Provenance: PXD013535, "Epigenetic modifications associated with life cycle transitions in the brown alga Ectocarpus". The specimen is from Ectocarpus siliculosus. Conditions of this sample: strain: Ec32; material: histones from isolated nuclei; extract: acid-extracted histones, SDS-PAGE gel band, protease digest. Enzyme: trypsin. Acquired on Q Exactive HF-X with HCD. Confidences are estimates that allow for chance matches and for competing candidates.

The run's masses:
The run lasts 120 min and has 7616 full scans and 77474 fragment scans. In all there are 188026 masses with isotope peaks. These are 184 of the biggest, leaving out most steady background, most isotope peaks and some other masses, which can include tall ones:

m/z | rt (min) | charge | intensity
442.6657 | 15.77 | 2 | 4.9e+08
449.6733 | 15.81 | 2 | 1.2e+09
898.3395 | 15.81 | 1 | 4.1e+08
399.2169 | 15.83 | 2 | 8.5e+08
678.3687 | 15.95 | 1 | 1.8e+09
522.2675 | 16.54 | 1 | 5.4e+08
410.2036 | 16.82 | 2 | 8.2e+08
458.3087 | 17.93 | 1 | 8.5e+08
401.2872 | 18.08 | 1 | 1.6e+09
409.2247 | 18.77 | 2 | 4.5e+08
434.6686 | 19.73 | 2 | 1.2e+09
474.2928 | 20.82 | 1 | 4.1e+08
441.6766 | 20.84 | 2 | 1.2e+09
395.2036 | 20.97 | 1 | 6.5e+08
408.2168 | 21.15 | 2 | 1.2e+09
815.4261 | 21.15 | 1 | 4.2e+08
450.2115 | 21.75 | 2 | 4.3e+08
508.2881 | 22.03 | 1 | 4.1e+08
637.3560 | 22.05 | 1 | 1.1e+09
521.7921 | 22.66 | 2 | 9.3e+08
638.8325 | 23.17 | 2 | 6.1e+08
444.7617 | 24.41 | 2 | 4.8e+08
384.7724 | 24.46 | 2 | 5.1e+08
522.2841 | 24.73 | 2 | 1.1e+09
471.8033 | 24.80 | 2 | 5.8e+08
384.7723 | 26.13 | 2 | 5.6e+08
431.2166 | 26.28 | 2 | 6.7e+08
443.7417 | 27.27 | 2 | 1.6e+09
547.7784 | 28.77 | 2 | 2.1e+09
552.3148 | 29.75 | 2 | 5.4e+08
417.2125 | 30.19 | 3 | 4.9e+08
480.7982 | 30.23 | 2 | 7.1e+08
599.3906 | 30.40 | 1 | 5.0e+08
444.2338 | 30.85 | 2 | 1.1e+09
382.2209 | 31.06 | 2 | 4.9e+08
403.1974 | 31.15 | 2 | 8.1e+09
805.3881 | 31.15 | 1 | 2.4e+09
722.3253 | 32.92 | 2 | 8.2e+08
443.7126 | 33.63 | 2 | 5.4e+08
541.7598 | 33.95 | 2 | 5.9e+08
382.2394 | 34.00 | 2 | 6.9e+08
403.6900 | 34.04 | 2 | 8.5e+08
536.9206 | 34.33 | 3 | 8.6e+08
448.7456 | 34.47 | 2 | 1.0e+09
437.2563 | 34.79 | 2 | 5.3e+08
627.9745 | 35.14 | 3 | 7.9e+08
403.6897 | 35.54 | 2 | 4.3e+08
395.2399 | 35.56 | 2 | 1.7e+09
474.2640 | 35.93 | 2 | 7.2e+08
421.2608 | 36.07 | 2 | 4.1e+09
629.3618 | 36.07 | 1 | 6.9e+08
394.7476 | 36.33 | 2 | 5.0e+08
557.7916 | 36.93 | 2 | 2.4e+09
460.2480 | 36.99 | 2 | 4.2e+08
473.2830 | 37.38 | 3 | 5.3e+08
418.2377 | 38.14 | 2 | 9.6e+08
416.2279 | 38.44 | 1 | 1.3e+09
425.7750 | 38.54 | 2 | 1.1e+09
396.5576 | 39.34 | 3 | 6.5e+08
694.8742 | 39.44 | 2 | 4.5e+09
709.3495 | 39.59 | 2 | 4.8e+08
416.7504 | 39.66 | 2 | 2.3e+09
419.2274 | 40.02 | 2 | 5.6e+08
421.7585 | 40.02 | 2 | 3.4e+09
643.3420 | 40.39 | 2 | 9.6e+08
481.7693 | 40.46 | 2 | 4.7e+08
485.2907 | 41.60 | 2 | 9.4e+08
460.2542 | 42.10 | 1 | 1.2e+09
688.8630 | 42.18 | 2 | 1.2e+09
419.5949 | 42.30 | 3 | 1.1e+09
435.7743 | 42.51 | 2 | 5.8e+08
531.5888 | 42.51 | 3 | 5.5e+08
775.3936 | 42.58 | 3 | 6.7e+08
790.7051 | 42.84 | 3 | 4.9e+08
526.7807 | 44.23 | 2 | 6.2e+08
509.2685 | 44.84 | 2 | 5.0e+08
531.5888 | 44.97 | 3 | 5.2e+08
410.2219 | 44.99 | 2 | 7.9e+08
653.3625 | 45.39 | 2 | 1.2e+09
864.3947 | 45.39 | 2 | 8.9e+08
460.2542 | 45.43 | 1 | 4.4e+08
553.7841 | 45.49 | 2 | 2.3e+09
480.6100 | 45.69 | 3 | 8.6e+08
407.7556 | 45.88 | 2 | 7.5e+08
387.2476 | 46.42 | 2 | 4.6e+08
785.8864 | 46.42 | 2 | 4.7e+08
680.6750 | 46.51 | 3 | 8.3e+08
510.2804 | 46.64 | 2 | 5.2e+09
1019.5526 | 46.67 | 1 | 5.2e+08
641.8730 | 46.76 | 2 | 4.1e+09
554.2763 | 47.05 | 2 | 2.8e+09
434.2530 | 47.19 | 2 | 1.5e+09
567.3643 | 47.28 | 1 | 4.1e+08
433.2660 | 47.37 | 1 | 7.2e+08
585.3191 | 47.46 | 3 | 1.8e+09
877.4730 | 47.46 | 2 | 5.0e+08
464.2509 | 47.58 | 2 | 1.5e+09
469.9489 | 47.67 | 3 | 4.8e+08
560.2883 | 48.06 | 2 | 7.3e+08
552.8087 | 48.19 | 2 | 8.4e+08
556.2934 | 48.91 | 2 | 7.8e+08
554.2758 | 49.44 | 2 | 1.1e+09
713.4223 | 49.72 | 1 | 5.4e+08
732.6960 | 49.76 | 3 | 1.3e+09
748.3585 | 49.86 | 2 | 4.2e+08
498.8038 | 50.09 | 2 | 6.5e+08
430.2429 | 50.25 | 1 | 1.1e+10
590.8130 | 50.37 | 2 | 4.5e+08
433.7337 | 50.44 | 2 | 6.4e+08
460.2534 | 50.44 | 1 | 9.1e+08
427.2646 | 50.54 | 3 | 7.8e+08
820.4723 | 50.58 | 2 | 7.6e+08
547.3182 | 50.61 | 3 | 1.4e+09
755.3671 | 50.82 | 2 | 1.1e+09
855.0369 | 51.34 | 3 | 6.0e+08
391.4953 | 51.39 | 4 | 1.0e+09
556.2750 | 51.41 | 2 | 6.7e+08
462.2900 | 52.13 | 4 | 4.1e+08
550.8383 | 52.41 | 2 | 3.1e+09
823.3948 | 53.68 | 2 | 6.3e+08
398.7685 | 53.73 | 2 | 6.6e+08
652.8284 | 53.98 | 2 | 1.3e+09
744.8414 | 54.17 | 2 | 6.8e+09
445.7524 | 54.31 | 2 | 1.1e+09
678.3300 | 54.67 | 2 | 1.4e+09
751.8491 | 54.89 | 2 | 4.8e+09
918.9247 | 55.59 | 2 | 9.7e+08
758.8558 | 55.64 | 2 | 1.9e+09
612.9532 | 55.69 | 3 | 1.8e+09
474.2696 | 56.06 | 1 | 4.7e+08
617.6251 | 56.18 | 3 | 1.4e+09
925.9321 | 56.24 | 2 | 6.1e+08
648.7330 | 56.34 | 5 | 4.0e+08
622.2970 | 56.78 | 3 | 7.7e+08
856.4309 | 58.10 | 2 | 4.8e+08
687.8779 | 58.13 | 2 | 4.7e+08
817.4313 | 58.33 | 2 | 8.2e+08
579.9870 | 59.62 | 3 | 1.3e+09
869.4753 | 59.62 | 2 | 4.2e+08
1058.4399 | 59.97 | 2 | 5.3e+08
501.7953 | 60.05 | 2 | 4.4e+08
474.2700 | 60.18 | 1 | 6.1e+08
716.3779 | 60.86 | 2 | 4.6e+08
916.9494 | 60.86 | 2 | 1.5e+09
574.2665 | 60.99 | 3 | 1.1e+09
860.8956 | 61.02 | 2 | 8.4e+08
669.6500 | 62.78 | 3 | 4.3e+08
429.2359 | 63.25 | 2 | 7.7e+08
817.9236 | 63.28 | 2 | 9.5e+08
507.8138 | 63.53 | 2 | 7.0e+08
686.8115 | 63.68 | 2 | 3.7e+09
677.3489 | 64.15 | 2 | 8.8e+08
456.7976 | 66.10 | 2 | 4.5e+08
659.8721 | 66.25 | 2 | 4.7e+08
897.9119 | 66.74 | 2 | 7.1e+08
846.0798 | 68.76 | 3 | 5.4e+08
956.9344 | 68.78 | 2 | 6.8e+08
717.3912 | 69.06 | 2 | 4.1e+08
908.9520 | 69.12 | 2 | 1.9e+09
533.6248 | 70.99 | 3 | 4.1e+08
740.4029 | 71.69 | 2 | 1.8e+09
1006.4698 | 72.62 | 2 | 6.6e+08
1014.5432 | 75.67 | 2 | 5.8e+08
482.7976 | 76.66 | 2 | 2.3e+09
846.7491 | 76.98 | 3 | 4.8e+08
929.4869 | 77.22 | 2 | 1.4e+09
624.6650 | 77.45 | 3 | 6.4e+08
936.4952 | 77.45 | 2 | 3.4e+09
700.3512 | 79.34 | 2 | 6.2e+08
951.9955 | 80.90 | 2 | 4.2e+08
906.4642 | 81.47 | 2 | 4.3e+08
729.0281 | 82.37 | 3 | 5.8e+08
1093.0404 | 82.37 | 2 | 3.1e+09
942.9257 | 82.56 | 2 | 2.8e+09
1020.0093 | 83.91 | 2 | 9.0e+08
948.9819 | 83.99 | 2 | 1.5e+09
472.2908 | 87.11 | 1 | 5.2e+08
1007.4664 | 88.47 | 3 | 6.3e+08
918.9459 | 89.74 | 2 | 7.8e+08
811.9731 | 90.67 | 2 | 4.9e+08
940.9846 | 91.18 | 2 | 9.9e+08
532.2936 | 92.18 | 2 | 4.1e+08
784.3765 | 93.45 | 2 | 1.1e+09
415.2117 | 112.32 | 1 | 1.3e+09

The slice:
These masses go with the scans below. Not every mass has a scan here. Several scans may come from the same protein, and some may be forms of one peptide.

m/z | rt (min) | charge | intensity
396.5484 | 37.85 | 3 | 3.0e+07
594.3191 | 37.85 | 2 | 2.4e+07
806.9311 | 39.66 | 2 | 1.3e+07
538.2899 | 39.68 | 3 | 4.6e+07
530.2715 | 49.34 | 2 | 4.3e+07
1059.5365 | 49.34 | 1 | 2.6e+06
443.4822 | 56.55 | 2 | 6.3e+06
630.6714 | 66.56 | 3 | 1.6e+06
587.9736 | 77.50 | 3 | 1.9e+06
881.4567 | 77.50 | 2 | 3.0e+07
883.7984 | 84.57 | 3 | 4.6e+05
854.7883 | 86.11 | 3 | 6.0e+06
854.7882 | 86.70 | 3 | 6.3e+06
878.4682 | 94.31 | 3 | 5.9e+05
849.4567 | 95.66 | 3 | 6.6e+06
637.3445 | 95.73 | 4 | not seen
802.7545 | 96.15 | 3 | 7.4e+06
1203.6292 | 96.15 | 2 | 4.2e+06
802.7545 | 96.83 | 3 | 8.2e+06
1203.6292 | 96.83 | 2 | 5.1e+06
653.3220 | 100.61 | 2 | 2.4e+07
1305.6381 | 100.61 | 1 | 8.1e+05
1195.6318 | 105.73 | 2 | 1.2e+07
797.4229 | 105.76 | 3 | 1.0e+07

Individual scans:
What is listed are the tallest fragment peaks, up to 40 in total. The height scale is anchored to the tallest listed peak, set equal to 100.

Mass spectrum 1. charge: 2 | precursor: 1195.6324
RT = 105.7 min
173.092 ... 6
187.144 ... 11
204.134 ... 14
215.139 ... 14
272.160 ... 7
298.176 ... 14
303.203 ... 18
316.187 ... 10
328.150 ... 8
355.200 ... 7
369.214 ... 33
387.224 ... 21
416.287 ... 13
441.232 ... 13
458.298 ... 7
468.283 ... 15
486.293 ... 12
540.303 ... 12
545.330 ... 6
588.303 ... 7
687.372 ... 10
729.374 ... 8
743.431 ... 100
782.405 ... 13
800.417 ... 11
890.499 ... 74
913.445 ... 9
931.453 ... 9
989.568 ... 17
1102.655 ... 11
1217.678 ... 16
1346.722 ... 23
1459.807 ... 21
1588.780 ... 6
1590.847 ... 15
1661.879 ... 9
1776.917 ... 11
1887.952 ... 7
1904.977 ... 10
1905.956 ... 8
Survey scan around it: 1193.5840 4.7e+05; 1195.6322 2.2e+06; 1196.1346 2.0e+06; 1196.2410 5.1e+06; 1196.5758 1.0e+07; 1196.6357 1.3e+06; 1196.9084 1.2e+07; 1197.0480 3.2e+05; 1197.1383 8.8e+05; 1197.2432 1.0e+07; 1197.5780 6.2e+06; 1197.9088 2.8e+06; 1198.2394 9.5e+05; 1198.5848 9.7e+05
Call: TLTAVQDAMLEDLVFPTEIVGK [near certain, 99%]
What each peak is:
743.431 y_7
890.499 y_8
369.214 b_4-H2O
1346.722 y_12
1459.807 y_13
387.224 b_4
303.203 y_3
989.568 y_9
1217.678 y_11
468.283 b_5-H2O
1590.847 y_14
204.134 y_2
215.139 b_2
298.176 b_3-H2O
441.232 int PTEI
782.405 b_8-H2O
416.287 y_4
540.303 int PTEIV
486.293 b_5
1776.917 y_16
800.417 b_8
187.144 a_2
1102.655 y_10
316.187 b_3
1904.977 y_17
1661.879 y_15
931.453 b_9
913.445 b_9-H2O
328.150 int PTE
729.374 b_7
458.298 a_5
272.160 int TAV
1887.952 y_17-NH3
545.330 y_5
173.092 int TA

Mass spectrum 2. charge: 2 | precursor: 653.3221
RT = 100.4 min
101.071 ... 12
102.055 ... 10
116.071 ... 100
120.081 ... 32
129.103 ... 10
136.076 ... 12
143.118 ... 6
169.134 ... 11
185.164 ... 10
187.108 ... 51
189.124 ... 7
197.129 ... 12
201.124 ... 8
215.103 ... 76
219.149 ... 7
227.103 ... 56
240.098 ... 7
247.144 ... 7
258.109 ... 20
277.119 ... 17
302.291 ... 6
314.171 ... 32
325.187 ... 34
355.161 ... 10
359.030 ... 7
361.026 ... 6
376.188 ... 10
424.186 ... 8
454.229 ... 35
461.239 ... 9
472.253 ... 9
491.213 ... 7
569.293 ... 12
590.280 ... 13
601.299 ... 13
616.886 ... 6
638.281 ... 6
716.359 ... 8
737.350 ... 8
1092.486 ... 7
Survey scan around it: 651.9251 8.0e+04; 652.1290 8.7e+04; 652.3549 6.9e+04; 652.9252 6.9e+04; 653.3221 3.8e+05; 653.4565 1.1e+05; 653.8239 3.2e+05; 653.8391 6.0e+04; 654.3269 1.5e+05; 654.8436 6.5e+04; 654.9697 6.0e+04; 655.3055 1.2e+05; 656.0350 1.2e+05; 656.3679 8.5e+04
Call: DVVFEFPVQEP [near certain, 99%]
What each peak is:
116.071 y_1
215.103 b_2
227.103 y_2-H2O
187.108 a_2
454.229 y_4-H2O
325.187 int PVQ
120.081 Imm-F
314.171 b_3
258.109 int QE
277.119 int FE
590.280 b_5
569.293 y_5
197.129 int PV
101.071 Imm-Q
169.134 int PV-CO
102.055 Imm-E
355.161 y_3-H2O
376.188 int VFE
472.253 int FPVQ
461.239 b_4
716.359 y_6
424.186 int FEF
737.350 b_6
219.149 int VF-CO
247.144 int VF
240.098 int QE-H2O

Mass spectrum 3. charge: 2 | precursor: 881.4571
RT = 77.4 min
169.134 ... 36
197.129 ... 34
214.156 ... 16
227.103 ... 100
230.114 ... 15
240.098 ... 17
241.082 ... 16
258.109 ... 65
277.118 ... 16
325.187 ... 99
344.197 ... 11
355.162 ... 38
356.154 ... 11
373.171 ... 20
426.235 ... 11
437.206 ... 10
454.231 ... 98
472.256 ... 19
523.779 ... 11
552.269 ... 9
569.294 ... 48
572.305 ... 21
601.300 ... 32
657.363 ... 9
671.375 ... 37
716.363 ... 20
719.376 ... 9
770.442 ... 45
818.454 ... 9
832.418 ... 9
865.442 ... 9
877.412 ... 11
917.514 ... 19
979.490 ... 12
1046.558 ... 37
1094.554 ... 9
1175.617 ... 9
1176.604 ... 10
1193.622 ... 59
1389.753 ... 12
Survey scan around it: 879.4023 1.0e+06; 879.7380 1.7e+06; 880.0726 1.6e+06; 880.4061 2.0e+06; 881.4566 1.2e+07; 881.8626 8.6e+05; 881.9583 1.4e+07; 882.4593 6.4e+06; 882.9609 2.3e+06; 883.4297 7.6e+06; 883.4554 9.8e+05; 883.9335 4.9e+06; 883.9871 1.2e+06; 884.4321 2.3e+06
Relative to scan 2, the neutral mass is about 456.27 Da heavier. Recurring here: that scan's y_5 and y_6. Shifted by that mass: that scan's b_2 to 671.375 (b_6 here), b_3 to 770.442 (b_7 here), b_4 to 917.514 (b_8 here), b_5 to 1046.558 (b_9 here), b_6 to 1193.622 (b_10 here).
Call: ITNKDVVFEFPVQEP [near certain, 99%]
What each peak is:
227.103 y_2-H2O
325.187 int PVQ
454.231 y_4-H2O
258.109 int QE
1193.622 b_10
569.294 y_5
770.442 b_7
355.162 y_3-H2O
1046.558 b_9
671.375 b_6
197.129 b_2-H2O
572.305 b_5
373.171 y_3
716.363 y_6
472.256 int FPVQ
917.514 b_8
240.098 int QE-H2O
277.118 int FE
230.114 int QE-CO
1389.753 b_12
523.779 b_9(2+)
344.197 int FPV
1176.604 b_10-NH3
1175.617 b_10-H2O
552.269 y_5-NH3

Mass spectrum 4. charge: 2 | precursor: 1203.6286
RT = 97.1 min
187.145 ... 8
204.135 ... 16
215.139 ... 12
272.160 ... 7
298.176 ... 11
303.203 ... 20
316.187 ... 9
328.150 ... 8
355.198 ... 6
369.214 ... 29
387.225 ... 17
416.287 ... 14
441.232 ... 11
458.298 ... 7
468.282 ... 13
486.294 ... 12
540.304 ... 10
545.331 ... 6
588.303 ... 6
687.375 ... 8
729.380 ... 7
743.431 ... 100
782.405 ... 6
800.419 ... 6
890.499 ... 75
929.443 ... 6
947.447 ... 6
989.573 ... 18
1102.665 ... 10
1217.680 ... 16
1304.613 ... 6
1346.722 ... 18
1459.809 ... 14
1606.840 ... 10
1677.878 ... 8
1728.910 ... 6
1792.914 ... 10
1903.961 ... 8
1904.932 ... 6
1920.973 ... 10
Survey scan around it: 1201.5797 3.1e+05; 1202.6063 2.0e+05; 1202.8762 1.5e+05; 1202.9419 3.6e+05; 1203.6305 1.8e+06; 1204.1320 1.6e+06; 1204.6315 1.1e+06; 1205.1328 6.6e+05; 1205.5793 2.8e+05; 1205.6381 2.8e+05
Relative to scan 1, this peptide measures about 15.99 Da heavier. Recurring here: scan 1's y_4, y_5, y_7, y_8, y_9, y_11, y_12 and y_13. Moved by the same mass: that scan's b_9 to 947.447, y_14 to 1606.840, y_15 to 1677.878, y_16 to 1792.914, y_17 to 1920.973.
Call: TLTAVQDAM[Oxidation]LEDLVFPTEIVGK [near certain, 99%]
What each peak is:
743.431 y_7
890.499 y_8
369.214 b_4-H2O
303.203 y_3
1346.722 y_12
989.573 y_9
387.225 b_4
1217.680 y_11
204.135 y_2
1459.809 y_13
416.287 y_4
468.282 b_5-H2O
215.139 b_2
486.294 b_5
298.176 b_3-H2O
1606.840 y_14
1920.973 y_17
1792.914 y_16
540.304 int PTEIV
316.187 b_3
1677.878 y_15
187.145 a_2
328.150 int PTE
458.298 a_5
729.380 b_7
272.160 int TAV
1304.613 b_12
929.443 b_9-H2O
947.447 b_9
800.419 b_8
782.405 b_8-H2O
545.331 y_5
1728.910 y_16-CH4SO

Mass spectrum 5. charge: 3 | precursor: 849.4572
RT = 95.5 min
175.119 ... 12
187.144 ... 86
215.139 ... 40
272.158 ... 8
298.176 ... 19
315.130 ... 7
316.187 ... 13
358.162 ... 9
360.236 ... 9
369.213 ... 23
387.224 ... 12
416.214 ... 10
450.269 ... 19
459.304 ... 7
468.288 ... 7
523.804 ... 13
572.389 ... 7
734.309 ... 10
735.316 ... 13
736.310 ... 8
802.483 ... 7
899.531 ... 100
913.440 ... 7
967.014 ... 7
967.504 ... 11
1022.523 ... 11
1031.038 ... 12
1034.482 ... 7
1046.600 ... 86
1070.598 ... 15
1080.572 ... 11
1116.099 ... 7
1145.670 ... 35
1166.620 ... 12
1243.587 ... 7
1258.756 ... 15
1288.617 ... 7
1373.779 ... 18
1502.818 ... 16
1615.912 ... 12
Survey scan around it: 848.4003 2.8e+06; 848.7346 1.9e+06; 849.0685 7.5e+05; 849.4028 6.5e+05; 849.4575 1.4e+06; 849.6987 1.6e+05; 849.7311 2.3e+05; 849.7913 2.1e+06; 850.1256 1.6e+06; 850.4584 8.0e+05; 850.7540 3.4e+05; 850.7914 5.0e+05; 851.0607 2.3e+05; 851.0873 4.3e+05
Against scan 1, the neutral mass is about 156.10 Da heavier. The peaks in common include that scan's b_2, b_3 and b_4. Moved by the same mass: that scan's y_2 to 360.236 (y_3 here), y_3 to 459.304 (y_4 here), y_4 to 572.389 (y_5 here), y_7 to 899.531 (y_8 here), y_8 to 1046.600 (y_9 here).
Call: TLTAVQDAMLEDLVFPTEIVGKR [near certain, 99%]
What each peak is:
899.531 y_8
187.144 a_2
1046.600 y_9
215.139 b_2
1145.670 y_10
369.213 b_4-H2O
450.269 y_8(2+)
298.176 b_3-H2O
1373.779 y_12
1502.818 y_13
1258.756 y_11
316.187 b_3
523.804 y_9(2+)
175.119 y_1
1615.912 y_14
387.224 b_4
1031.038 y_18(2+)
1166.620 y_21(2+)
1022.523 y_18-NH3(2+)
1080.572 y_19(2+)
360.236 y_3
358.162 int LED
802.483 y_7
315.130 int QDA
572.389 y_5
913.440 b_9-H2O
459.304 y_4
1288.617 b_12
967.014 y_17(2+)
1116.099 y_20(2+)

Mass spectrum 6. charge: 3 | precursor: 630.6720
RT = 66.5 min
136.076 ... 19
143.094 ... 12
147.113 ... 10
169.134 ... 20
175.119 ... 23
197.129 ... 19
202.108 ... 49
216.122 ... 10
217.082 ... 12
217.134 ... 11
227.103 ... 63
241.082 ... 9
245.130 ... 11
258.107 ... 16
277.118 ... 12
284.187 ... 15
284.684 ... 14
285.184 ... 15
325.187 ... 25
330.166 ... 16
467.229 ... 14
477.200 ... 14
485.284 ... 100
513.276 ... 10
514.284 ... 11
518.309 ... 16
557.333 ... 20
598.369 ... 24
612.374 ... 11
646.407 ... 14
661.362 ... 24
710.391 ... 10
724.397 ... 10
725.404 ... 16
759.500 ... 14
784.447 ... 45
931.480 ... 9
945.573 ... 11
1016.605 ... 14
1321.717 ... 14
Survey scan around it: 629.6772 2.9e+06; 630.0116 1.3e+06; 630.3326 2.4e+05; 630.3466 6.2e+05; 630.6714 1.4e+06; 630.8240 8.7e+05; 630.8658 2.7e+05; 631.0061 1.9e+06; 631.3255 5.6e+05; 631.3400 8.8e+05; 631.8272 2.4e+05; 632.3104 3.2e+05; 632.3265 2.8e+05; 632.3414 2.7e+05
Call: KITNKDVVFEFPVQEP [toss-up, 60%]
What each peak is:
227.103 y_2-H2O
661.362 b_11(2+)
284.187 b_5-H2O(2+)
1321.717 b_11
Probable second peptide in the scan: TDLM[Oxidation]WIPVNR/2 at m/z 630.82, with y_1 175.119, b_2 217.082, b_3 330.166, b_4 477.200, y_4 485.284, y_5 598.369, y_6 784.447, y_7 931.480

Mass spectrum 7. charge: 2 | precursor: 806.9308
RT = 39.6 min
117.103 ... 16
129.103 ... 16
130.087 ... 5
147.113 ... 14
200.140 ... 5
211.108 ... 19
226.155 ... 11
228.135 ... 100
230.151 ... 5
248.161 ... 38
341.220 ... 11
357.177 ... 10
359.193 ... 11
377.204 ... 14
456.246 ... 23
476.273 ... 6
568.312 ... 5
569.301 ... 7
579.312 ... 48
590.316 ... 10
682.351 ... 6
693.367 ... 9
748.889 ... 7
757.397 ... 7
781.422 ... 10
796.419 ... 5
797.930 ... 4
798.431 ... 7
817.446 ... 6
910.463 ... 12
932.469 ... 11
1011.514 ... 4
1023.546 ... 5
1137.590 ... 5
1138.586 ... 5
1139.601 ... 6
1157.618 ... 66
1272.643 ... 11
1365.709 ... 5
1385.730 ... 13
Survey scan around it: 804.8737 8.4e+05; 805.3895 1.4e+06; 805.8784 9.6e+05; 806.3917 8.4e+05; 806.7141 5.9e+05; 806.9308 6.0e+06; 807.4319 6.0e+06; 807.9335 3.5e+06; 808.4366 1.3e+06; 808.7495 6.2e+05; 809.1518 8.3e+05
Call: VQLDPKDQVNVETK [near certain, 99%]
What each peak is:
228.135 b_2
1157.618 y_10
579.312 y_10(2+)
248.161 y_2
456.246 b_4
211.108 b_2-NH3
129.103 y_1-H2O
147.113 y_1
377.204 y_3
1385.730 y_12
359.193 y_3-H2O
226.155 int PK
932.469 y_8
341.220 b_3
1272.643 y_11
590.316 y_5
357.177 int QLD
693.367 y_12(2+)
748.889 y_13-NH3(2+)
757.397 y_13(2+)
569.301 b_10(2+)
798.431 precursor-H2O(2+) iso1
817.446 y_7
1139.601 y_10-H2O
682.351 int PKDQVN
476.273 y_4
200.140 a_2
130.087 y_1-NH3
230.151 y_2-H2O
1365.709 b_12
1138.586 b_10 iso1
568.312 int PKDQV
1023.546 b_9
796.419 b_7
1137.590 b_10
797.930 precursor-H2O(2+)

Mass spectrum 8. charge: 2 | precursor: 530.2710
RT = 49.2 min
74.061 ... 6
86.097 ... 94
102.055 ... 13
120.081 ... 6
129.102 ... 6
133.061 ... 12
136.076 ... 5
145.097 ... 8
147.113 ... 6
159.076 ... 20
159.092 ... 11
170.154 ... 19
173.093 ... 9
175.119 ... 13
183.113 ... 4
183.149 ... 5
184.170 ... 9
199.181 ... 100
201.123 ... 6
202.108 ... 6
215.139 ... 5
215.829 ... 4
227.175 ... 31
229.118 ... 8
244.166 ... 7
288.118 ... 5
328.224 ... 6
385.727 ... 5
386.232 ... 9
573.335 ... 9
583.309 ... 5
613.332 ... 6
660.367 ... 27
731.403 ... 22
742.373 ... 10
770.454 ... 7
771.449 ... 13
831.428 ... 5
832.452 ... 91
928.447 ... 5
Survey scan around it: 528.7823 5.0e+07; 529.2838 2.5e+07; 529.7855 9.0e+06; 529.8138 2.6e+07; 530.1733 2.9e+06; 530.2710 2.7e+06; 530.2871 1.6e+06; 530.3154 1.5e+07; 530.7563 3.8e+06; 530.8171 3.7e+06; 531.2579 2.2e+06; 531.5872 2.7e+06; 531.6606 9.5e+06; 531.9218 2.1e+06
Call: LDTFSSVYK [very likely, 90%]
What each peak is:
86.097 Imm-L/I
229.118 b_2
120.081 Imm-F
201.123 a_2
129.102 y_1-H2O
147.113 y_1
74.061 Imm-T
831.428 y_7
583.309 y_5
928.447 y_8-H2O
136.076 Imm-Y

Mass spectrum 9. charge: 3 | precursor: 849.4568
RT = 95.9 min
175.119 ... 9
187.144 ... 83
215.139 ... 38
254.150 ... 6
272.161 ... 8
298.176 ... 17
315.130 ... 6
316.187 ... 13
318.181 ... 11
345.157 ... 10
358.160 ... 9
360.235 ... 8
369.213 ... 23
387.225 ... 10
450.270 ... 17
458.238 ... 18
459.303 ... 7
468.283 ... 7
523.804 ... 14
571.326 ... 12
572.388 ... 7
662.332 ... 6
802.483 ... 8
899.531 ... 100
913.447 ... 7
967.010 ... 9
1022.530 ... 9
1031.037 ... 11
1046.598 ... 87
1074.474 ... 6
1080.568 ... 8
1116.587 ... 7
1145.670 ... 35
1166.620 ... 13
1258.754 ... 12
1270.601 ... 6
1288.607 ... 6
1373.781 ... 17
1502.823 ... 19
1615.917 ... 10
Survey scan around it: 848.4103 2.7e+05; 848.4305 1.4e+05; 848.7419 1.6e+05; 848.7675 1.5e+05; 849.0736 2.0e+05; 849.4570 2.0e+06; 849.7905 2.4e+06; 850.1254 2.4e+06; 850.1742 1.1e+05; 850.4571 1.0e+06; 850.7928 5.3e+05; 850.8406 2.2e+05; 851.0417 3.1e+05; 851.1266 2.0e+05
The same precursor as scan 5 and at about the same time. Recurring here: scan 5's y_11, y_12, y_13, y_14, y_17(2+), y_18(2+), y_19(2+) and y_21(2+).
Call: TLTAVQDAMLEDLVFPTEIVGKR [near certain, 99%]
What each peak is:
899.531 y_8
1046.598 y_9
187.144 a_2
215.139 b_2
1145.670 y_10
369.213 b_4-H2O
1502.823 y_13
298.176 b_3-H2O
1373.781 y_12
450.270 y_8(2+)
523.804 y_9(2+)
1166.620 y_21(2+)
316.187 b_3
1258.754 y_11
1031.037 y_18(2+)
1615.917 y_14
387.225 b_4
175.119 y_1
358.160 int LED
1022.530 y_18-NH3(2+)
967.010 y_17(2+)
1080.568 y_19(2+)
360.235 y_3
802.483 y_7
272.161 int TAV
468.283 b_5-H2O
459.303 y_4
913.447 b_9-H2O
572.388 y_5
1288.607 b_12
1270.601 b_12-H2O
315.130 int QDA
254.150 int TAV-H2O

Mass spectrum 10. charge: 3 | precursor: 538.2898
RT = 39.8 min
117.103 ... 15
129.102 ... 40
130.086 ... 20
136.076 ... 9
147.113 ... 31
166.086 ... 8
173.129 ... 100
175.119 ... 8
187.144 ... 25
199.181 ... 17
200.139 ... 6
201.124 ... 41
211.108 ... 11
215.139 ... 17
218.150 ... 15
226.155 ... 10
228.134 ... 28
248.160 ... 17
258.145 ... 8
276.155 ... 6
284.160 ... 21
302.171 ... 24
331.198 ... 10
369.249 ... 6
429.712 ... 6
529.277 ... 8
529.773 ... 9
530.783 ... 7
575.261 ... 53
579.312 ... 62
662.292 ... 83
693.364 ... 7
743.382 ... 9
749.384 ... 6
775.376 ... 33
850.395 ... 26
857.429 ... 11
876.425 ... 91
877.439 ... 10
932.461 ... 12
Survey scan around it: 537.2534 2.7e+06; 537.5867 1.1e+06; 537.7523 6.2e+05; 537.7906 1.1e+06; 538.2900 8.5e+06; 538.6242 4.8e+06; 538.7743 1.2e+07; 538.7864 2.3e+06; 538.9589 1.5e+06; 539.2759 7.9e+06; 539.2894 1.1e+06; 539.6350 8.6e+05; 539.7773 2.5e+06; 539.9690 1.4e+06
The same neutral mass as scan 7, at another charge and at about the same time. Shared peaks include that scan's b_2, y_1, y_2, y_8, y_10(2+) and y_12(2+).
Call: VQLDPKDQVNVETK [very likely, 90%]
What each peak is:
579.312 y_10(2+)
129.102 y_1-H2O
147.113 y_1
228.134 b_2
130.086 y_1-NH3
248.160 y_2
932.461 y_8
211.108 b_2-NH3
693.364 y_12(2+)
530.783 y_9(2+)
200.139 a_2

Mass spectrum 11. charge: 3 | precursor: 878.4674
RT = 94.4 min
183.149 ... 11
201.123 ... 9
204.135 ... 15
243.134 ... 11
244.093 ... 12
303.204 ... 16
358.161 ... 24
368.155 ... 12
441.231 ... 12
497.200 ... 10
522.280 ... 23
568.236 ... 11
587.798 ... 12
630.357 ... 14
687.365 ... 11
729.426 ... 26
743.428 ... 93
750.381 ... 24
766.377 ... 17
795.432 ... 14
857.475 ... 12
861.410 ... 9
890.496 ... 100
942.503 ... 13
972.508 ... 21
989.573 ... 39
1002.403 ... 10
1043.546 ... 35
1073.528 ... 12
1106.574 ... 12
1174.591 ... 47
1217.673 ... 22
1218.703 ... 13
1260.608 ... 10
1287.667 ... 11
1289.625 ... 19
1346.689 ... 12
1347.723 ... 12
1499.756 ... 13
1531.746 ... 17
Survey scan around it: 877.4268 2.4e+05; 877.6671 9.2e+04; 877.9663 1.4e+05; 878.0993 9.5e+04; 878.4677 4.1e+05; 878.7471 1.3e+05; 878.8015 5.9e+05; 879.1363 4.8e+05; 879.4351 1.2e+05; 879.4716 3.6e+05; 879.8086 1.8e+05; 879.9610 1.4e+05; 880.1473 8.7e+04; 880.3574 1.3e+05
Relative to scan 1, the neutral mass is about 243.13 Da heavier. Recurring here: that scan's y_2, y_3, y_7, y_8, y_9 and y_11. Shifted by that mass: scan 1's b_4 to 630.357 (b_6 here), b_5 to 729.426 (b_7 here), b_7 to 972.508 (b_9 here), b_8 to 1043.546 (b_10 here), b_9 to 1174.591 (b_11 here).
Call: SRTLTAVQDAMLEDLVFPTEIVGK [near certain, 99%]
What each peak is:
890.496 y_8
743.428 y_7
1174.591 b_11
989.573 y_9
1043.546 b_10
729.426 b_7
358.161 int LED
522.280 b_10(2+)
1217.673 y_11
972.508 b_9
1531.746 b_14
766.377 b_14(2+)
303.204 y_3
204.135 y_2
630.357 b_6
587.798 b_11(2+)
244.093 int QD
857.475 b_8
1287.667 b_12
243.134 int LE

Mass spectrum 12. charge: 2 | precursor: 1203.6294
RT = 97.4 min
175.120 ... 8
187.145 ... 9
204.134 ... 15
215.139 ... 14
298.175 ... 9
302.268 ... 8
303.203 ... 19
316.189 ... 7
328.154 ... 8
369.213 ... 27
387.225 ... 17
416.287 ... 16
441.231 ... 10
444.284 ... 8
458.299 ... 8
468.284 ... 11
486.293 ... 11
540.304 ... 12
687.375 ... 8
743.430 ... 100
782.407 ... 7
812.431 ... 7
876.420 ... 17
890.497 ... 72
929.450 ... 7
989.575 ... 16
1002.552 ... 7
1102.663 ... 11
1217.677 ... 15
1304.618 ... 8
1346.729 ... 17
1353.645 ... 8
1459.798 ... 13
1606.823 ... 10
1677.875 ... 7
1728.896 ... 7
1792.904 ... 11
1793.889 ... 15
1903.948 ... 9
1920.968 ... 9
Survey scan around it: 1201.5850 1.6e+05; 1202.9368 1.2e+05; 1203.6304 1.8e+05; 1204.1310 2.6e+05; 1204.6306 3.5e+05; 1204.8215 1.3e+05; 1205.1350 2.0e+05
The same precursor as scan 4 and at about the same time. Shared peaks include that scan's y_8, y_9, y_11, y_12, y_13, y_15, y_16 and y_17.
Call: TLTAVQDAM[Oxidation]LEDLVFPTEIVGK [near certain, 99%]
What each peak is:
743.430 y_7
890.497 y_8
369.213 b_4-H2O
303.203 y_3
1346.729 y_12
387.225 b_4
989.575 y_9
416.287 y_4
1217.677 y_11
204.134 y_2
215.139 b_2
1459.798 y_13
540.304 int PTEIV
486.293 b_5
1792.904 y_16
468.284 b_5-H2O
441.231 int PTEI
298.175 b_3-H2O
1920.968 y_17
187.145 a_2
1903.948 y_17-NH3
1304.618 b_12
458.299 a_5
1677.875 y_15
782.407 b_8-H2O
929.450 b_9-H2O
1728.896 y_16-CH4SO
316.189 b_3

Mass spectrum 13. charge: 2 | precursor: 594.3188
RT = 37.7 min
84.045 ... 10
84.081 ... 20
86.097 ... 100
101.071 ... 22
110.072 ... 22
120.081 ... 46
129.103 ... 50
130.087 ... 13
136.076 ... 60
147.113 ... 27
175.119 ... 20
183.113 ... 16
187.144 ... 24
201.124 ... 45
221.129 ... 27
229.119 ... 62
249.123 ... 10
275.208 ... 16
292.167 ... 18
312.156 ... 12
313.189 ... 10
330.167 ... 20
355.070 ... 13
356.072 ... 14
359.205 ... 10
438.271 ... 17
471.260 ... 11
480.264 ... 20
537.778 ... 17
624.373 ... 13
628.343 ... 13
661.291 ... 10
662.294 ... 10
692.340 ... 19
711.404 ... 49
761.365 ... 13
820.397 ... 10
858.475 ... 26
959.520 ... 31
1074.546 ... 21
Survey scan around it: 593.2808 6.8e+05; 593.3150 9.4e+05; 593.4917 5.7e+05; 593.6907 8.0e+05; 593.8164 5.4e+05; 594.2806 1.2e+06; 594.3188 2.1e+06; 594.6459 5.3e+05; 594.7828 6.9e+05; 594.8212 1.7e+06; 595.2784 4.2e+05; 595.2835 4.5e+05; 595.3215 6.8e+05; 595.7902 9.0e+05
Compared with scan 8, the neutral mass is about 128.10 Da heavier. Recurring here: scan 8's b_2 and y_1. Shifted by that mass: that scan's y_5 to 711.404 (y_6 here), y_7 to 959.520 (y_8 here).
Call: LDTFSSVYKK [near certain, 99%]
What each peak is:
86.097 Imm-L/I
229.119 b_2
136.076 Imm-Y
129.103 y_1-H2O
711.404 y_6
120.081 Imm-F
201.124 a_2
959.520 y_8
147.113 y_1
221.129 int TF-CO
858.475 y_7
1074.546 y_9
84.081 Imm-K-NH3
330.167 b_3
480.264 y_8(2+)
292.167 int YK
438.271 y_3
537.778 y_9(2+)
275.208 y_2
130.087 y_1-NH3
624.373 y_5
312.156 b_3-H2O
471.260 y_8-H2O(2+)
249.123 int TF

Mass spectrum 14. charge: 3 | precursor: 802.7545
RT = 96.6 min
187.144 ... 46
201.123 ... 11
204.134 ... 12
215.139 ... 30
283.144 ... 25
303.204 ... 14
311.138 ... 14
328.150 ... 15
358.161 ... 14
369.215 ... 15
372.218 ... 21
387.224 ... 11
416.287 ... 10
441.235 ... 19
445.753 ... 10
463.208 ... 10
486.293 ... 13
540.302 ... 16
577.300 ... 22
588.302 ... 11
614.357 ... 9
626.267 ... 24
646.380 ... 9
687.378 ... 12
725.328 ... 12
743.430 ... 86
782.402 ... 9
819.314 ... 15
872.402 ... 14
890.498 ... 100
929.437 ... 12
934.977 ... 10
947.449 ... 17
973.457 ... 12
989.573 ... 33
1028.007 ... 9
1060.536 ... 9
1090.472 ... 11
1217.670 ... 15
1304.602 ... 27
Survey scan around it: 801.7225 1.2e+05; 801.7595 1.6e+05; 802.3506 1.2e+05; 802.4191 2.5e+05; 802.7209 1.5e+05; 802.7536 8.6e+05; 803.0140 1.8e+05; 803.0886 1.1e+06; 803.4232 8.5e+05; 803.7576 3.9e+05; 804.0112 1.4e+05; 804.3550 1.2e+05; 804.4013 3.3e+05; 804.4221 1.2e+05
The same neutral mass as scan 4, in a different charge state and at about the same time. Shared peaks include that scan's b_12, y_2, y_3, y_4, y_7, y_8, y_9 and y_11.
Call: TLTAVQDAM[Oxidation]LEDLVFPTEIVGK [near certain, 99%]
What each peak is:
890.498 y_8
743.430 y_7
187.144 a_2
989.573 y_9
215.139 b_2
1304.602 b_12
372.218 y_7(2+)
441.235 int PTEI
947.449 b_9
540.302 int PTEIV
1217.670 y_11
369.215 b_4-H2O
328.150 int PTE
358.161 int LED
303.204 y_3
486.293 b_5
204.134 y_2
929.437 b_9-H2O
387.224 b_4
416.287 y_4
445.753 y_8(2+)
646.380 y_6
782.402 b_8-H2O
1060.536 b_10
614.357 b_6

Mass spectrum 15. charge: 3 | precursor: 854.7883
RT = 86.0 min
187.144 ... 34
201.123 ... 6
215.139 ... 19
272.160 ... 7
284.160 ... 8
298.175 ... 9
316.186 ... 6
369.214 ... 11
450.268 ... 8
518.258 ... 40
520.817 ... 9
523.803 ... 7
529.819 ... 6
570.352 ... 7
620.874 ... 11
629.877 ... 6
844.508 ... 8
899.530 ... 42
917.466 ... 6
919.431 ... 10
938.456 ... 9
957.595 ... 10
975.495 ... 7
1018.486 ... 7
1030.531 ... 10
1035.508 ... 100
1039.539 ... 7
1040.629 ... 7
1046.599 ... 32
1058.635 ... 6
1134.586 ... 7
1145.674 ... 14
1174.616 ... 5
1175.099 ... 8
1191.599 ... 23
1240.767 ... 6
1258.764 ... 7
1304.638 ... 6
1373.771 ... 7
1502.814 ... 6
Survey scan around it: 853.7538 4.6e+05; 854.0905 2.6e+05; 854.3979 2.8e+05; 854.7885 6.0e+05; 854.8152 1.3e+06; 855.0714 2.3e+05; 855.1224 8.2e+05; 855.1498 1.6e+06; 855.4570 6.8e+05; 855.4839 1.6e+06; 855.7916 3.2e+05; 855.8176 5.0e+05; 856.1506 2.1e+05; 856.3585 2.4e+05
Against scan 5, the neutral mass is about 15.99 Da heavier. The peaks in common include scan 5's y_8, y_8(2+), y_9, y_9(2+), y_10, y_11, y_12 and y_13. Shifted by that mass, divided by the ion's charge: scan 5's y_21(2+) to 1174.616.
Call: TLTAVQDAM[Oxidation]LEDLVFPTEIVGKR [very likely, 90%]
What each peak is:
899.530 y_8
187.144 a_2
1046.599 y_9
215.139 b_2
1145.674 y_10
620.874 y_11-H2O(2+)
369.214 b_4-H2O
1030.531 y_18-NH3(2+)
298.175 b_3-H2O
450.268 y_8(2+)
523.803 y_9(2+)
272.160 int TAV
1258.764 y_11
1373.771 y_12
629.877 y_11(2+)
316.186 b_3
1502.814 y_13
1174.616 y_21(2+)
Probable second peptide in the scan: IVHPVANLLTVTLGVPPSEIYSSR/3 at m/z 854.81, with b_8 844.508, y_8 938.456, y_9 1035.508, b_10 1058.635, y_11 1191.599

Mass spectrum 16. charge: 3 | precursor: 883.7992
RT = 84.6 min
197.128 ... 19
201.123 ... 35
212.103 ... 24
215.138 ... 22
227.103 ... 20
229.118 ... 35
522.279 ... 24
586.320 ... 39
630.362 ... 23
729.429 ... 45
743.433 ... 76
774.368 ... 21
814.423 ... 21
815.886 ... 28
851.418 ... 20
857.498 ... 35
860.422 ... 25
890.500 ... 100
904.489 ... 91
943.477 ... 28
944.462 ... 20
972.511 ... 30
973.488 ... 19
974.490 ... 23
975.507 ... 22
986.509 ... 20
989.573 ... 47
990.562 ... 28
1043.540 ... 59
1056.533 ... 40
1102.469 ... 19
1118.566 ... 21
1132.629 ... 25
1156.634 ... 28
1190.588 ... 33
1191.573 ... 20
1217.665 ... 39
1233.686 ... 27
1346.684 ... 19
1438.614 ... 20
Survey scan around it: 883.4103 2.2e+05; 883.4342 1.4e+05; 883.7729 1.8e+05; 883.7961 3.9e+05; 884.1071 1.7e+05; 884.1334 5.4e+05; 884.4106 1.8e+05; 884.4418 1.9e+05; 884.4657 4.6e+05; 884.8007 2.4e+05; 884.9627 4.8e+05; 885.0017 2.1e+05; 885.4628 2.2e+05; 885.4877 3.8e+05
Compared with scan 11, this peptide measures about 16.00 Da heavier. Recurring here: scan 11's b_7, b_9, b_10, b_10(2+), y_7, y_8, y_9 and y_11. Moved by the same mass, divided by the ion's charge: that scan's b_11 to 1190.588, b_14(2+) to 774.368.
Call: SRTLTAVQDAM[Oxidation]LEDLVFPTEIVGK [very likely, 90%]
What each peak is:
890.500 y_8
743.433 y_7
1043.540 b_10
989.573 y_9
729.429 b_7
1217.665 y_11
201.123 int DL-CO
857.498 b_8
229.118 int DL
1190.588 b_11
972.511 b_9
522.279 b_10(2+)
630.362 b_6
215.138 int TL
774.368 b_14(2+)
197.128 int TL-H2O

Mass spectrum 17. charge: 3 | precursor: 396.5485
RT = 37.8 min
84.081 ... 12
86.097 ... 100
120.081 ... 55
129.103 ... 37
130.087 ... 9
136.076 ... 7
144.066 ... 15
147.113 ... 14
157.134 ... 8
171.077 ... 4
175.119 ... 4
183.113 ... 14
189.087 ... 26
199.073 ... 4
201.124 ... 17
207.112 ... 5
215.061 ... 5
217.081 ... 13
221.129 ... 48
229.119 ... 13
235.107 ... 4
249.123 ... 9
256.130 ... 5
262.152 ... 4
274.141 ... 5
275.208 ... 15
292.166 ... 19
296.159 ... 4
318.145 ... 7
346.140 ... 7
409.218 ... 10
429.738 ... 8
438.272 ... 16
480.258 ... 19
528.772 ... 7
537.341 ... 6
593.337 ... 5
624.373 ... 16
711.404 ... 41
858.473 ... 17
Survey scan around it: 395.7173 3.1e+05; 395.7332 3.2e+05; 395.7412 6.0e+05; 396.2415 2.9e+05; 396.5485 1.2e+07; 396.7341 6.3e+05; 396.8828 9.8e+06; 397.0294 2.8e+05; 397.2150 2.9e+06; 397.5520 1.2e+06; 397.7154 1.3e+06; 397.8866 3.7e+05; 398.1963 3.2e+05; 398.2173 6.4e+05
The same neutral mass as scan 13, in a different charge state and at about the same time. Shared peaks include that scan's b_2, y_1, y_2, y_3, y_5, y_6 and y_7.
Call: LDTFSSVYKK [near certain, 99%]
What each peak is:
86.097 Imm-L/I
120.081 Imm-F
221.129 int TF-CO
711.404 y_6
129.103 y_1-H2O
189.087 int DT-CO
292.166 int YK
858.473 y_7
201.124 a_2
438.272 y_3
624.373 y_5
275.208 y_2
147.113 y_1
217.081 int DT
229.119 b_2
84.081 Imm-K-NH3
130.087 y_1-NH3
249.123 int TF
429.738 y_7(2+)
136.076 Imm-Y
528.772 y_9-H2O(2+)
537.341 y_4
256.130 int SSV-H2O
207.112 int FS-CO
274.141 int SSV
199.073 int DT-H2O
235.107 int FS

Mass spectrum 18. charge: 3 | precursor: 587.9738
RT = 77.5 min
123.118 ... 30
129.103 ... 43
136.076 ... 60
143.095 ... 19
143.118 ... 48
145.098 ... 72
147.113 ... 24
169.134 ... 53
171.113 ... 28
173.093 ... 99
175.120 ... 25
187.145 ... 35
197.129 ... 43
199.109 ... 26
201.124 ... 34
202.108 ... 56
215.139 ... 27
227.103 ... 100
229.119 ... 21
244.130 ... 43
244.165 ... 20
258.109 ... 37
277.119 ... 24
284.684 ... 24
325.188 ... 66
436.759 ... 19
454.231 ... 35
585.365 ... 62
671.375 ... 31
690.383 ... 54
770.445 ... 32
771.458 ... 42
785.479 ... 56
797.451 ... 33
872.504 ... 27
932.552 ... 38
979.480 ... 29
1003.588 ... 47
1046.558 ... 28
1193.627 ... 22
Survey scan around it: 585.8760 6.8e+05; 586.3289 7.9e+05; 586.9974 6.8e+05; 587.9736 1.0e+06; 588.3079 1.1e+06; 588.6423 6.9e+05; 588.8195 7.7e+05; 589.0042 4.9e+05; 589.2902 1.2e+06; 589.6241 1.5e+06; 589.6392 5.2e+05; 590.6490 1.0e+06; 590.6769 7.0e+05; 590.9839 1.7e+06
Same neutral mass as scan 3, at another charge and at about the same time. The peaks in common include scan 3's b_6, b_7, b_9 and b_10.
Call: ITNKDVVFEFPVQEP [very likely, 90%]
What each peak is:
227.103 y_2-H2O
325.188 int PVQ
197.129 b_2-H2O
187.145 a_2
454.231 y_4-H2O
770.445 b_7
671.375 b_6
1046.558 b_9
215.139 b_2
1193.627 b_10

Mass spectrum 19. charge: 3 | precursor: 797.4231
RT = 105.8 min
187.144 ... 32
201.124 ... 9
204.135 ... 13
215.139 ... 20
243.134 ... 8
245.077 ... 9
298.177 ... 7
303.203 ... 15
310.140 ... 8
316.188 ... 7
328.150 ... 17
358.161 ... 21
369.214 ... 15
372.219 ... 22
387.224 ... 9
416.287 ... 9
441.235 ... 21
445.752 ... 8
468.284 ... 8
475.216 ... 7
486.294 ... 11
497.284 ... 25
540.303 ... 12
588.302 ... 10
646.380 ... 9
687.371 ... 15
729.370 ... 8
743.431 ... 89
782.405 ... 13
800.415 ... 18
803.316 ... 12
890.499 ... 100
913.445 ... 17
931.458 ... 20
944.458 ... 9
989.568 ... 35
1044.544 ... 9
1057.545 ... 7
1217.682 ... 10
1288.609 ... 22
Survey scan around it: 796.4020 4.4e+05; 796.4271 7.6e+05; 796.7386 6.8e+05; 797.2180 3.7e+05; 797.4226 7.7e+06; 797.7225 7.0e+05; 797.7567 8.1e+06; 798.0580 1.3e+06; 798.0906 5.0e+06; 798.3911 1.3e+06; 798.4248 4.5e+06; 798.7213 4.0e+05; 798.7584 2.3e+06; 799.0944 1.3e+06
The same neutral mass as scan 1, in a different charge state and at about the same time. The peaks in common include that scan's b_9, y_2, y_3, y_4, y_7, y_8, y_9 and y_11.
Call: TLTAVQDAMLEDLVFPTEIVGK [near certain, 99%]
What each peak is:
890.499 y_8
743.431 y_7
989.568 y_9
187.144 a_2
1288.609 b_12
372.219 y_7(2+)
358.161 int LED
441.235 int PTEI
931.458 b_9
215.139 b_2
800.415 b_8
328.150 int PTE
913.445 b_9-H2O
303.203 y_3
369.214 b_4-H2O
204.135 y_2
782.405 b_8-H2O
540.303 int PTEIV
486.294 b_5
1217.682 y_11
416.287 y_4
646.380 y_6
245.077 int ED
1044.544 b_10
387.224 b_4
445.752 y_8(2+)
243.134 int LE
468.284 b_5-H2O
310.140 int PTE-H2O
316.188 b_3
298.177 b_3-H2O
475.216 int FPTE

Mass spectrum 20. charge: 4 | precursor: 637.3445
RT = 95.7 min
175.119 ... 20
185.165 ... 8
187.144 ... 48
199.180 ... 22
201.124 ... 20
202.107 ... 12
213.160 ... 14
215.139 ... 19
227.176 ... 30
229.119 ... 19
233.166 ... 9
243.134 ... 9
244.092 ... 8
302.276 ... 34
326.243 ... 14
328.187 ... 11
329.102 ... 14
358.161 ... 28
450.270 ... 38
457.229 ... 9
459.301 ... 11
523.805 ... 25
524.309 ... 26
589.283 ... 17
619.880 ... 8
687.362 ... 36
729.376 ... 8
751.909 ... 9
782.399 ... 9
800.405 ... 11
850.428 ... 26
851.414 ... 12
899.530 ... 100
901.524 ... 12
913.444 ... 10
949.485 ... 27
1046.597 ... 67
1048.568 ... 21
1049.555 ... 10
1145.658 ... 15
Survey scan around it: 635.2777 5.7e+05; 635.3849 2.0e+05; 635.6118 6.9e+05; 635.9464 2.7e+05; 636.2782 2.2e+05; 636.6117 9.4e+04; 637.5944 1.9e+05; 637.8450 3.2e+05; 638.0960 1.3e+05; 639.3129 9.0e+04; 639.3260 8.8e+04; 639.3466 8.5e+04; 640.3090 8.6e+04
The same neutral mass as scan 9, at another charge and at about the same time. Recurring here: scan 9's b_2, y_1, y_4, y_8, y_8(2+), y_9, y_9(2+) and y_10.
Call: TLTAVQDAMLEDLVFPTEIVGKR [very likely, 90%]
What each peak is:
899.530 y_8
1046.597 y_9
187.144 a_2
450.270 y_8(2+)
358.161 int LED
524.309 y_9(2+) iso1
523.805 y_9(2+)
201.124 int DL-CO
175.119 y_1
229.119 int DL
215.139 b_2
1145.658 y_10
213.160 int LV
800.405 b_8
459.301 y_4
328.187 int DLV
913.444 b_9-H2O
782.399 b_8-H2O
457.229 int EDLV
243.134 int LE
751.909 y_13(2+)
729.376 b_7
244.092 int QD
185.165 int LV-CO

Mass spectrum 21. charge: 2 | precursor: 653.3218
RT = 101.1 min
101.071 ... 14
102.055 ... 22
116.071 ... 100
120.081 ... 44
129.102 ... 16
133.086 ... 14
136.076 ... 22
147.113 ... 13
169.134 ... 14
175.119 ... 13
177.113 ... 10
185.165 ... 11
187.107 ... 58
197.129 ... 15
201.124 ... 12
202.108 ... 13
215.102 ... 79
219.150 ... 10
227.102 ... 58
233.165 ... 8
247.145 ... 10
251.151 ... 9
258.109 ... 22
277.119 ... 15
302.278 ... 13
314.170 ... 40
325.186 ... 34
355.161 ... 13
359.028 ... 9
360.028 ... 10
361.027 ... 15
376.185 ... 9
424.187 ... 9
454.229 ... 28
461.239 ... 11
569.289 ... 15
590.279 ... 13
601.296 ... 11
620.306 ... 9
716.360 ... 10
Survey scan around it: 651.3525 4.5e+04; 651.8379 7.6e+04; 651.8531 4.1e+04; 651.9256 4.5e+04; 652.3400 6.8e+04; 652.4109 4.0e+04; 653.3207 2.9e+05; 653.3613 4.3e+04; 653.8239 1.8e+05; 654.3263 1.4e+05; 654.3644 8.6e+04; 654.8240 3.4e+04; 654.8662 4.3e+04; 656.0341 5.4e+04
The same precursor as scan 2. The peaks in common include that scan's b_2, b_3, b_4, b_5, y_1, y_5 and y_6.
Call: DVVFEFPVQEP [near certain, 99%]
What each peak is:
116.071 y_1
215.102 b_2
227.102 y_2-H2O
187.107 a_2
120.081 Imm-F
314.170 b_3
325.186 int PVQ
454.229 y_4-H2O
258.109 int QE
102.055 Imm-E
569.289 y_5
277.119 int FE
197.129 int PV
101.071 Imm-Q
169.134 int PV-CO
590.279 b_5
355.161 y_3-H2O
461.239 b_4
247.145 int VF
716.360 y_6
219.150 int VF-CO
424.187 int FEF
376.185 int VFE

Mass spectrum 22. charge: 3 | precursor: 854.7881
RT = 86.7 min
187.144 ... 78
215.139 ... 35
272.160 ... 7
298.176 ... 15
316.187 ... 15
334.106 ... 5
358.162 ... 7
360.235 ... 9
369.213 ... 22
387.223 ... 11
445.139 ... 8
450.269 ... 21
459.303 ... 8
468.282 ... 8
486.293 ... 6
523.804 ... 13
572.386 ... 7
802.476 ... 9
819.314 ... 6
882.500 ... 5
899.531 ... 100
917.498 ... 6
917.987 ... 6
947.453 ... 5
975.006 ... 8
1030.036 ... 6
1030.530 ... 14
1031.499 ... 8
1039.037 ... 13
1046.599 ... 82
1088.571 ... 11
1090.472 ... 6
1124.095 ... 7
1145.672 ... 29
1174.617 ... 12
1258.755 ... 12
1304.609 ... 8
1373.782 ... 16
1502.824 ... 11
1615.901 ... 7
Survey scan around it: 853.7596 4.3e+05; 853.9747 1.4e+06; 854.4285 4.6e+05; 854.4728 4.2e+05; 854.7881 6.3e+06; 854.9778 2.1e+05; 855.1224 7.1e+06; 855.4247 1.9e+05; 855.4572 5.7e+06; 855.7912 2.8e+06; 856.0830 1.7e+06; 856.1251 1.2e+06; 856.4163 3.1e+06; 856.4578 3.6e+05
The same precursor as scan 15. The peaks in common include scan 15's y_8(2+), y_9, y_9(2+), y_10, y_11, y_12, y_13 and y_21(2+).
Call: TLTAVQDAM[Oxidation]LEDLVFPTEIVGKR [near certain, 99%]
What each peak is:
899.531 y_8
1046.599 y_9
187.144 a_2
215.139 b_2
1145.672 y_10
369.213 b_4-H2O
450.269 y_8(2+)
1373.782 y_12
298.176 b_3-H2O
316.187 b_3
1030.530 y_18-NH3(2+)
523.804 y_9(2+)
1039.037 y_18(2+)
1258.755 y_11
1174.617 y_21(2+)
1502.824 y_13
387.223 b_4
1088.571 y_19(2+)
802.476 y_7
360.235 y_3
975.006 y_17(2+)
1304.609 b_12
459.303 y_4
468.282 b_5-H2O
572.386 y_5
1124.095 y_20(2+)
1615.901 y_14
358.162 int LED
272.160 int TAV
486.293 b_5
917.498 y_16(2+)
1030.036 y_18-H2O(2+)
947.453 b_9
882.500 y_8-NH3
334.106 int DAM[Oxidation]

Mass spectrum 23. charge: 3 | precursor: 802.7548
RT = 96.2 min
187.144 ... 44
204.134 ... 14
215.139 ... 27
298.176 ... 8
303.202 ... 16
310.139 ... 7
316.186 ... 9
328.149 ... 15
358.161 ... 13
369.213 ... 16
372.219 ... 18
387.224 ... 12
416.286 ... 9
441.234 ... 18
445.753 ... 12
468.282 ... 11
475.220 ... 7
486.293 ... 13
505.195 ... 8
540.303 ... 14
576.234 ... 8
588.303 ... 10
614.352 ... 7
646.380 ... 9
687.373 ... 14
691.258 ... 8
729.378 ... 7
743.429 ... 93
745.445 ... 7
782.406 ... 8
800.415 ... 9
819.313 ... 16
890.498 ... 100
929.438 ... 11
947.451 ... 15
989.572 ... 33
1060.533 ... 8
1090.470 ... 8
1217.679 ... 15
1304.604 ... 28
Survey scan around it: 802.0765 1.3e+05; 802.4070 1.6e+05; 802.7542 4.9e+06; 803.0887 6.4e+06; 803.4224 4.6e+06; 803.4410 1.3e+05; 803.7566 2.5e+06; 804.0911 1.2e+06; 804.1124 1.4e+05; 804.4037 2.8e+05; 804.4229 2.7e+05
Same neutral mass as scan 4, in a different charge state. The peaks in common include that scan's b_12, y_2, y_3, y_4, y_7, y_8, y_9 and y_11.
Call: TLTAVQDAM[Oxidation]LEDLVFPTEIVGK [near certain, 99%]
What each peak is:
890.498 y_8
743.429 y_7
187.144 a_2
989.572 y_9
1304.604 b_12
215.139 b_2
441.234 int PTEI
372.219 y_7(2+)
303.202 y_3
369.213 b_4-H2O
947.451 b_9
1217.679 y_11
328.149 int PTE
540.303 int PTEIV
204.134 y_2
358.161 int LED
486.293 b_5
387.224 b_4
445.753 y_8(2+)
468.282 b_5-H2O
929.438 b_9-H2O
646.380 y_6
416.286 y_4
316.186 b_3
800.415 b_8
298.176 b_3-H2O
505.195 int M[Oxidation]LED
782.406 b_8-H2O
1060.533 b_10
475.220 int FPTE
614.352 b_6
729.378 b_7
310.139 int PTE-H2O

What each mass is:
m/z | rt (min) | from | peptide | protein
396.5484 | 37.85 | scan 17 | LDTFSSVYKK | 40S ribosomal protein S7 (D7G463)
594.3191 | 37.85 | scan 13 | LDTFSSVYKK | 40S ribosomal protein S7 (D7G463)
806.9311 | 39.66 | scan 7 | VQLDPKDQVNVETK | 40S ribosomal protein S7 (D7G463)
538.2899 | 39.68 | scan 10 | VQLDPKDQVNVETK | 40S ribosomal protein S7 (D7G463)
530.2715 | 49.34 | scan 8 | LDTFSSVYK | 40S ribosomal protein S7 (D7G463)
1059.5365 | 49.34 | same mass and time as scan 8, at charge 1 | LDTFSSVYK | 40S ribosomal protein S7 (D7G463)
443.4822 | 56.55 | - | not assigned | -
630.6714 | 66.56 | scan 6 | KITNKDVVFEFPVQEP (uncertain) | 40S ribosomal protein S7 (D7G463), if the peptide is right
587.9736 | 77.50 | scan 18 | ITNKDVVFEFPVQEP | 40S ribosomal protein S7 (D7G463)
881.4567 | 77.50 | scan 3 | ITNKDVVFEFPVQEP | 40S ribosomal protein S7 (D7G463)
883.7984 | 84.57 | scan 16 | SRTLTAVQDAM[Oxidation]LEDLVFPTEIVGK | 40S ribosomal protein S7 (D7G463)
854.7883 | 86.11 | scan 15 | TLTAVQDAM[Oxidation]LEDLVFPTEIVGKR | 40S ribosomal protein S7 (D7G463)
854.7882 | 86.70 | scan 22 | TLTAVQDAM[Oxidation]LEDLVFPTEIVGKR | 40S ribosomal protein S7 (D7G463)
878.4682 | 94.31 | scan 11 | SRTLTAVQDAMLEDLVFPTEIVGK | 40S ribosomal protein S7 (D7G463)
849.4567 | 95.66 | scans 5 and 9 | TLTAVQDAMLEDLVFPTEIVGKR | 40S ribosomal protein S7 (D7G463)
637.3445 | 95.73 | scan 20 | TLTAVQDAMLEDLVFPTEIVGKR | 40S ribosomal protein S7 (D7G463)
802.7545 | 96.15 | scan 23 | TLTAVQDAM[Oxidation]LEDLVFPTEIVGK | 40S ribosomal protein S7 (D7G463)
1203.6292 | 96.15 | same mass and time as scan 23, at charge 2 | TLTAVQDAM[Oxidation]LEDLVFPTEIVGK | 40S ribosomal protein S7 (D7G463)
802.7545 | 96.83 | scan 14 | TLTAVQDAM[Oxidation]LEDLVFPTEIVGK | 40S ribosomal protein S7 (D7G463)
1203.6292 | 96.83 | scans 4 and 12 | TLTAVQDAM[Oxidation]LEDLVFPTEIVGK | 40S ribosomal protein S7 (D7G463)
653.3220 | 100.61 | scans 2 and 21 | DVVFEFPVQEP | 40S ribosomal protein S7 (D7G463)
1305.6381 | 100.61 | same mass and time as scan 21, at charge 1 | DVVFEFPVQEP | 40S ribosomal protein S7 (D7G463)
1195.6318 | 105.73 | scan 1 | TLTAVQDAMLEDLVFPTEIVGK | 40S ribosomal protein S7 (D7G463)
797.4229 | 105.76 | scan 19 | TLTAVQDAMLEDLVFPTEIVGK | 40S ribosomal protein S7 (D7G463)

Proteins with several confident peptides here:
- Scans 1, 2, 3, 4, 5, 7, 8, 9, 10, 11, 12, 13, 14, 15, 16, 17, 18, 19, 20, 21, 22 and 23: 8 peptides of 40S ribosomal protein S7 (Esi_0055_0017, D7G463). These scans cover residues 637-661 and 674-712 of its 712 residues. Scan 6 may belong here too.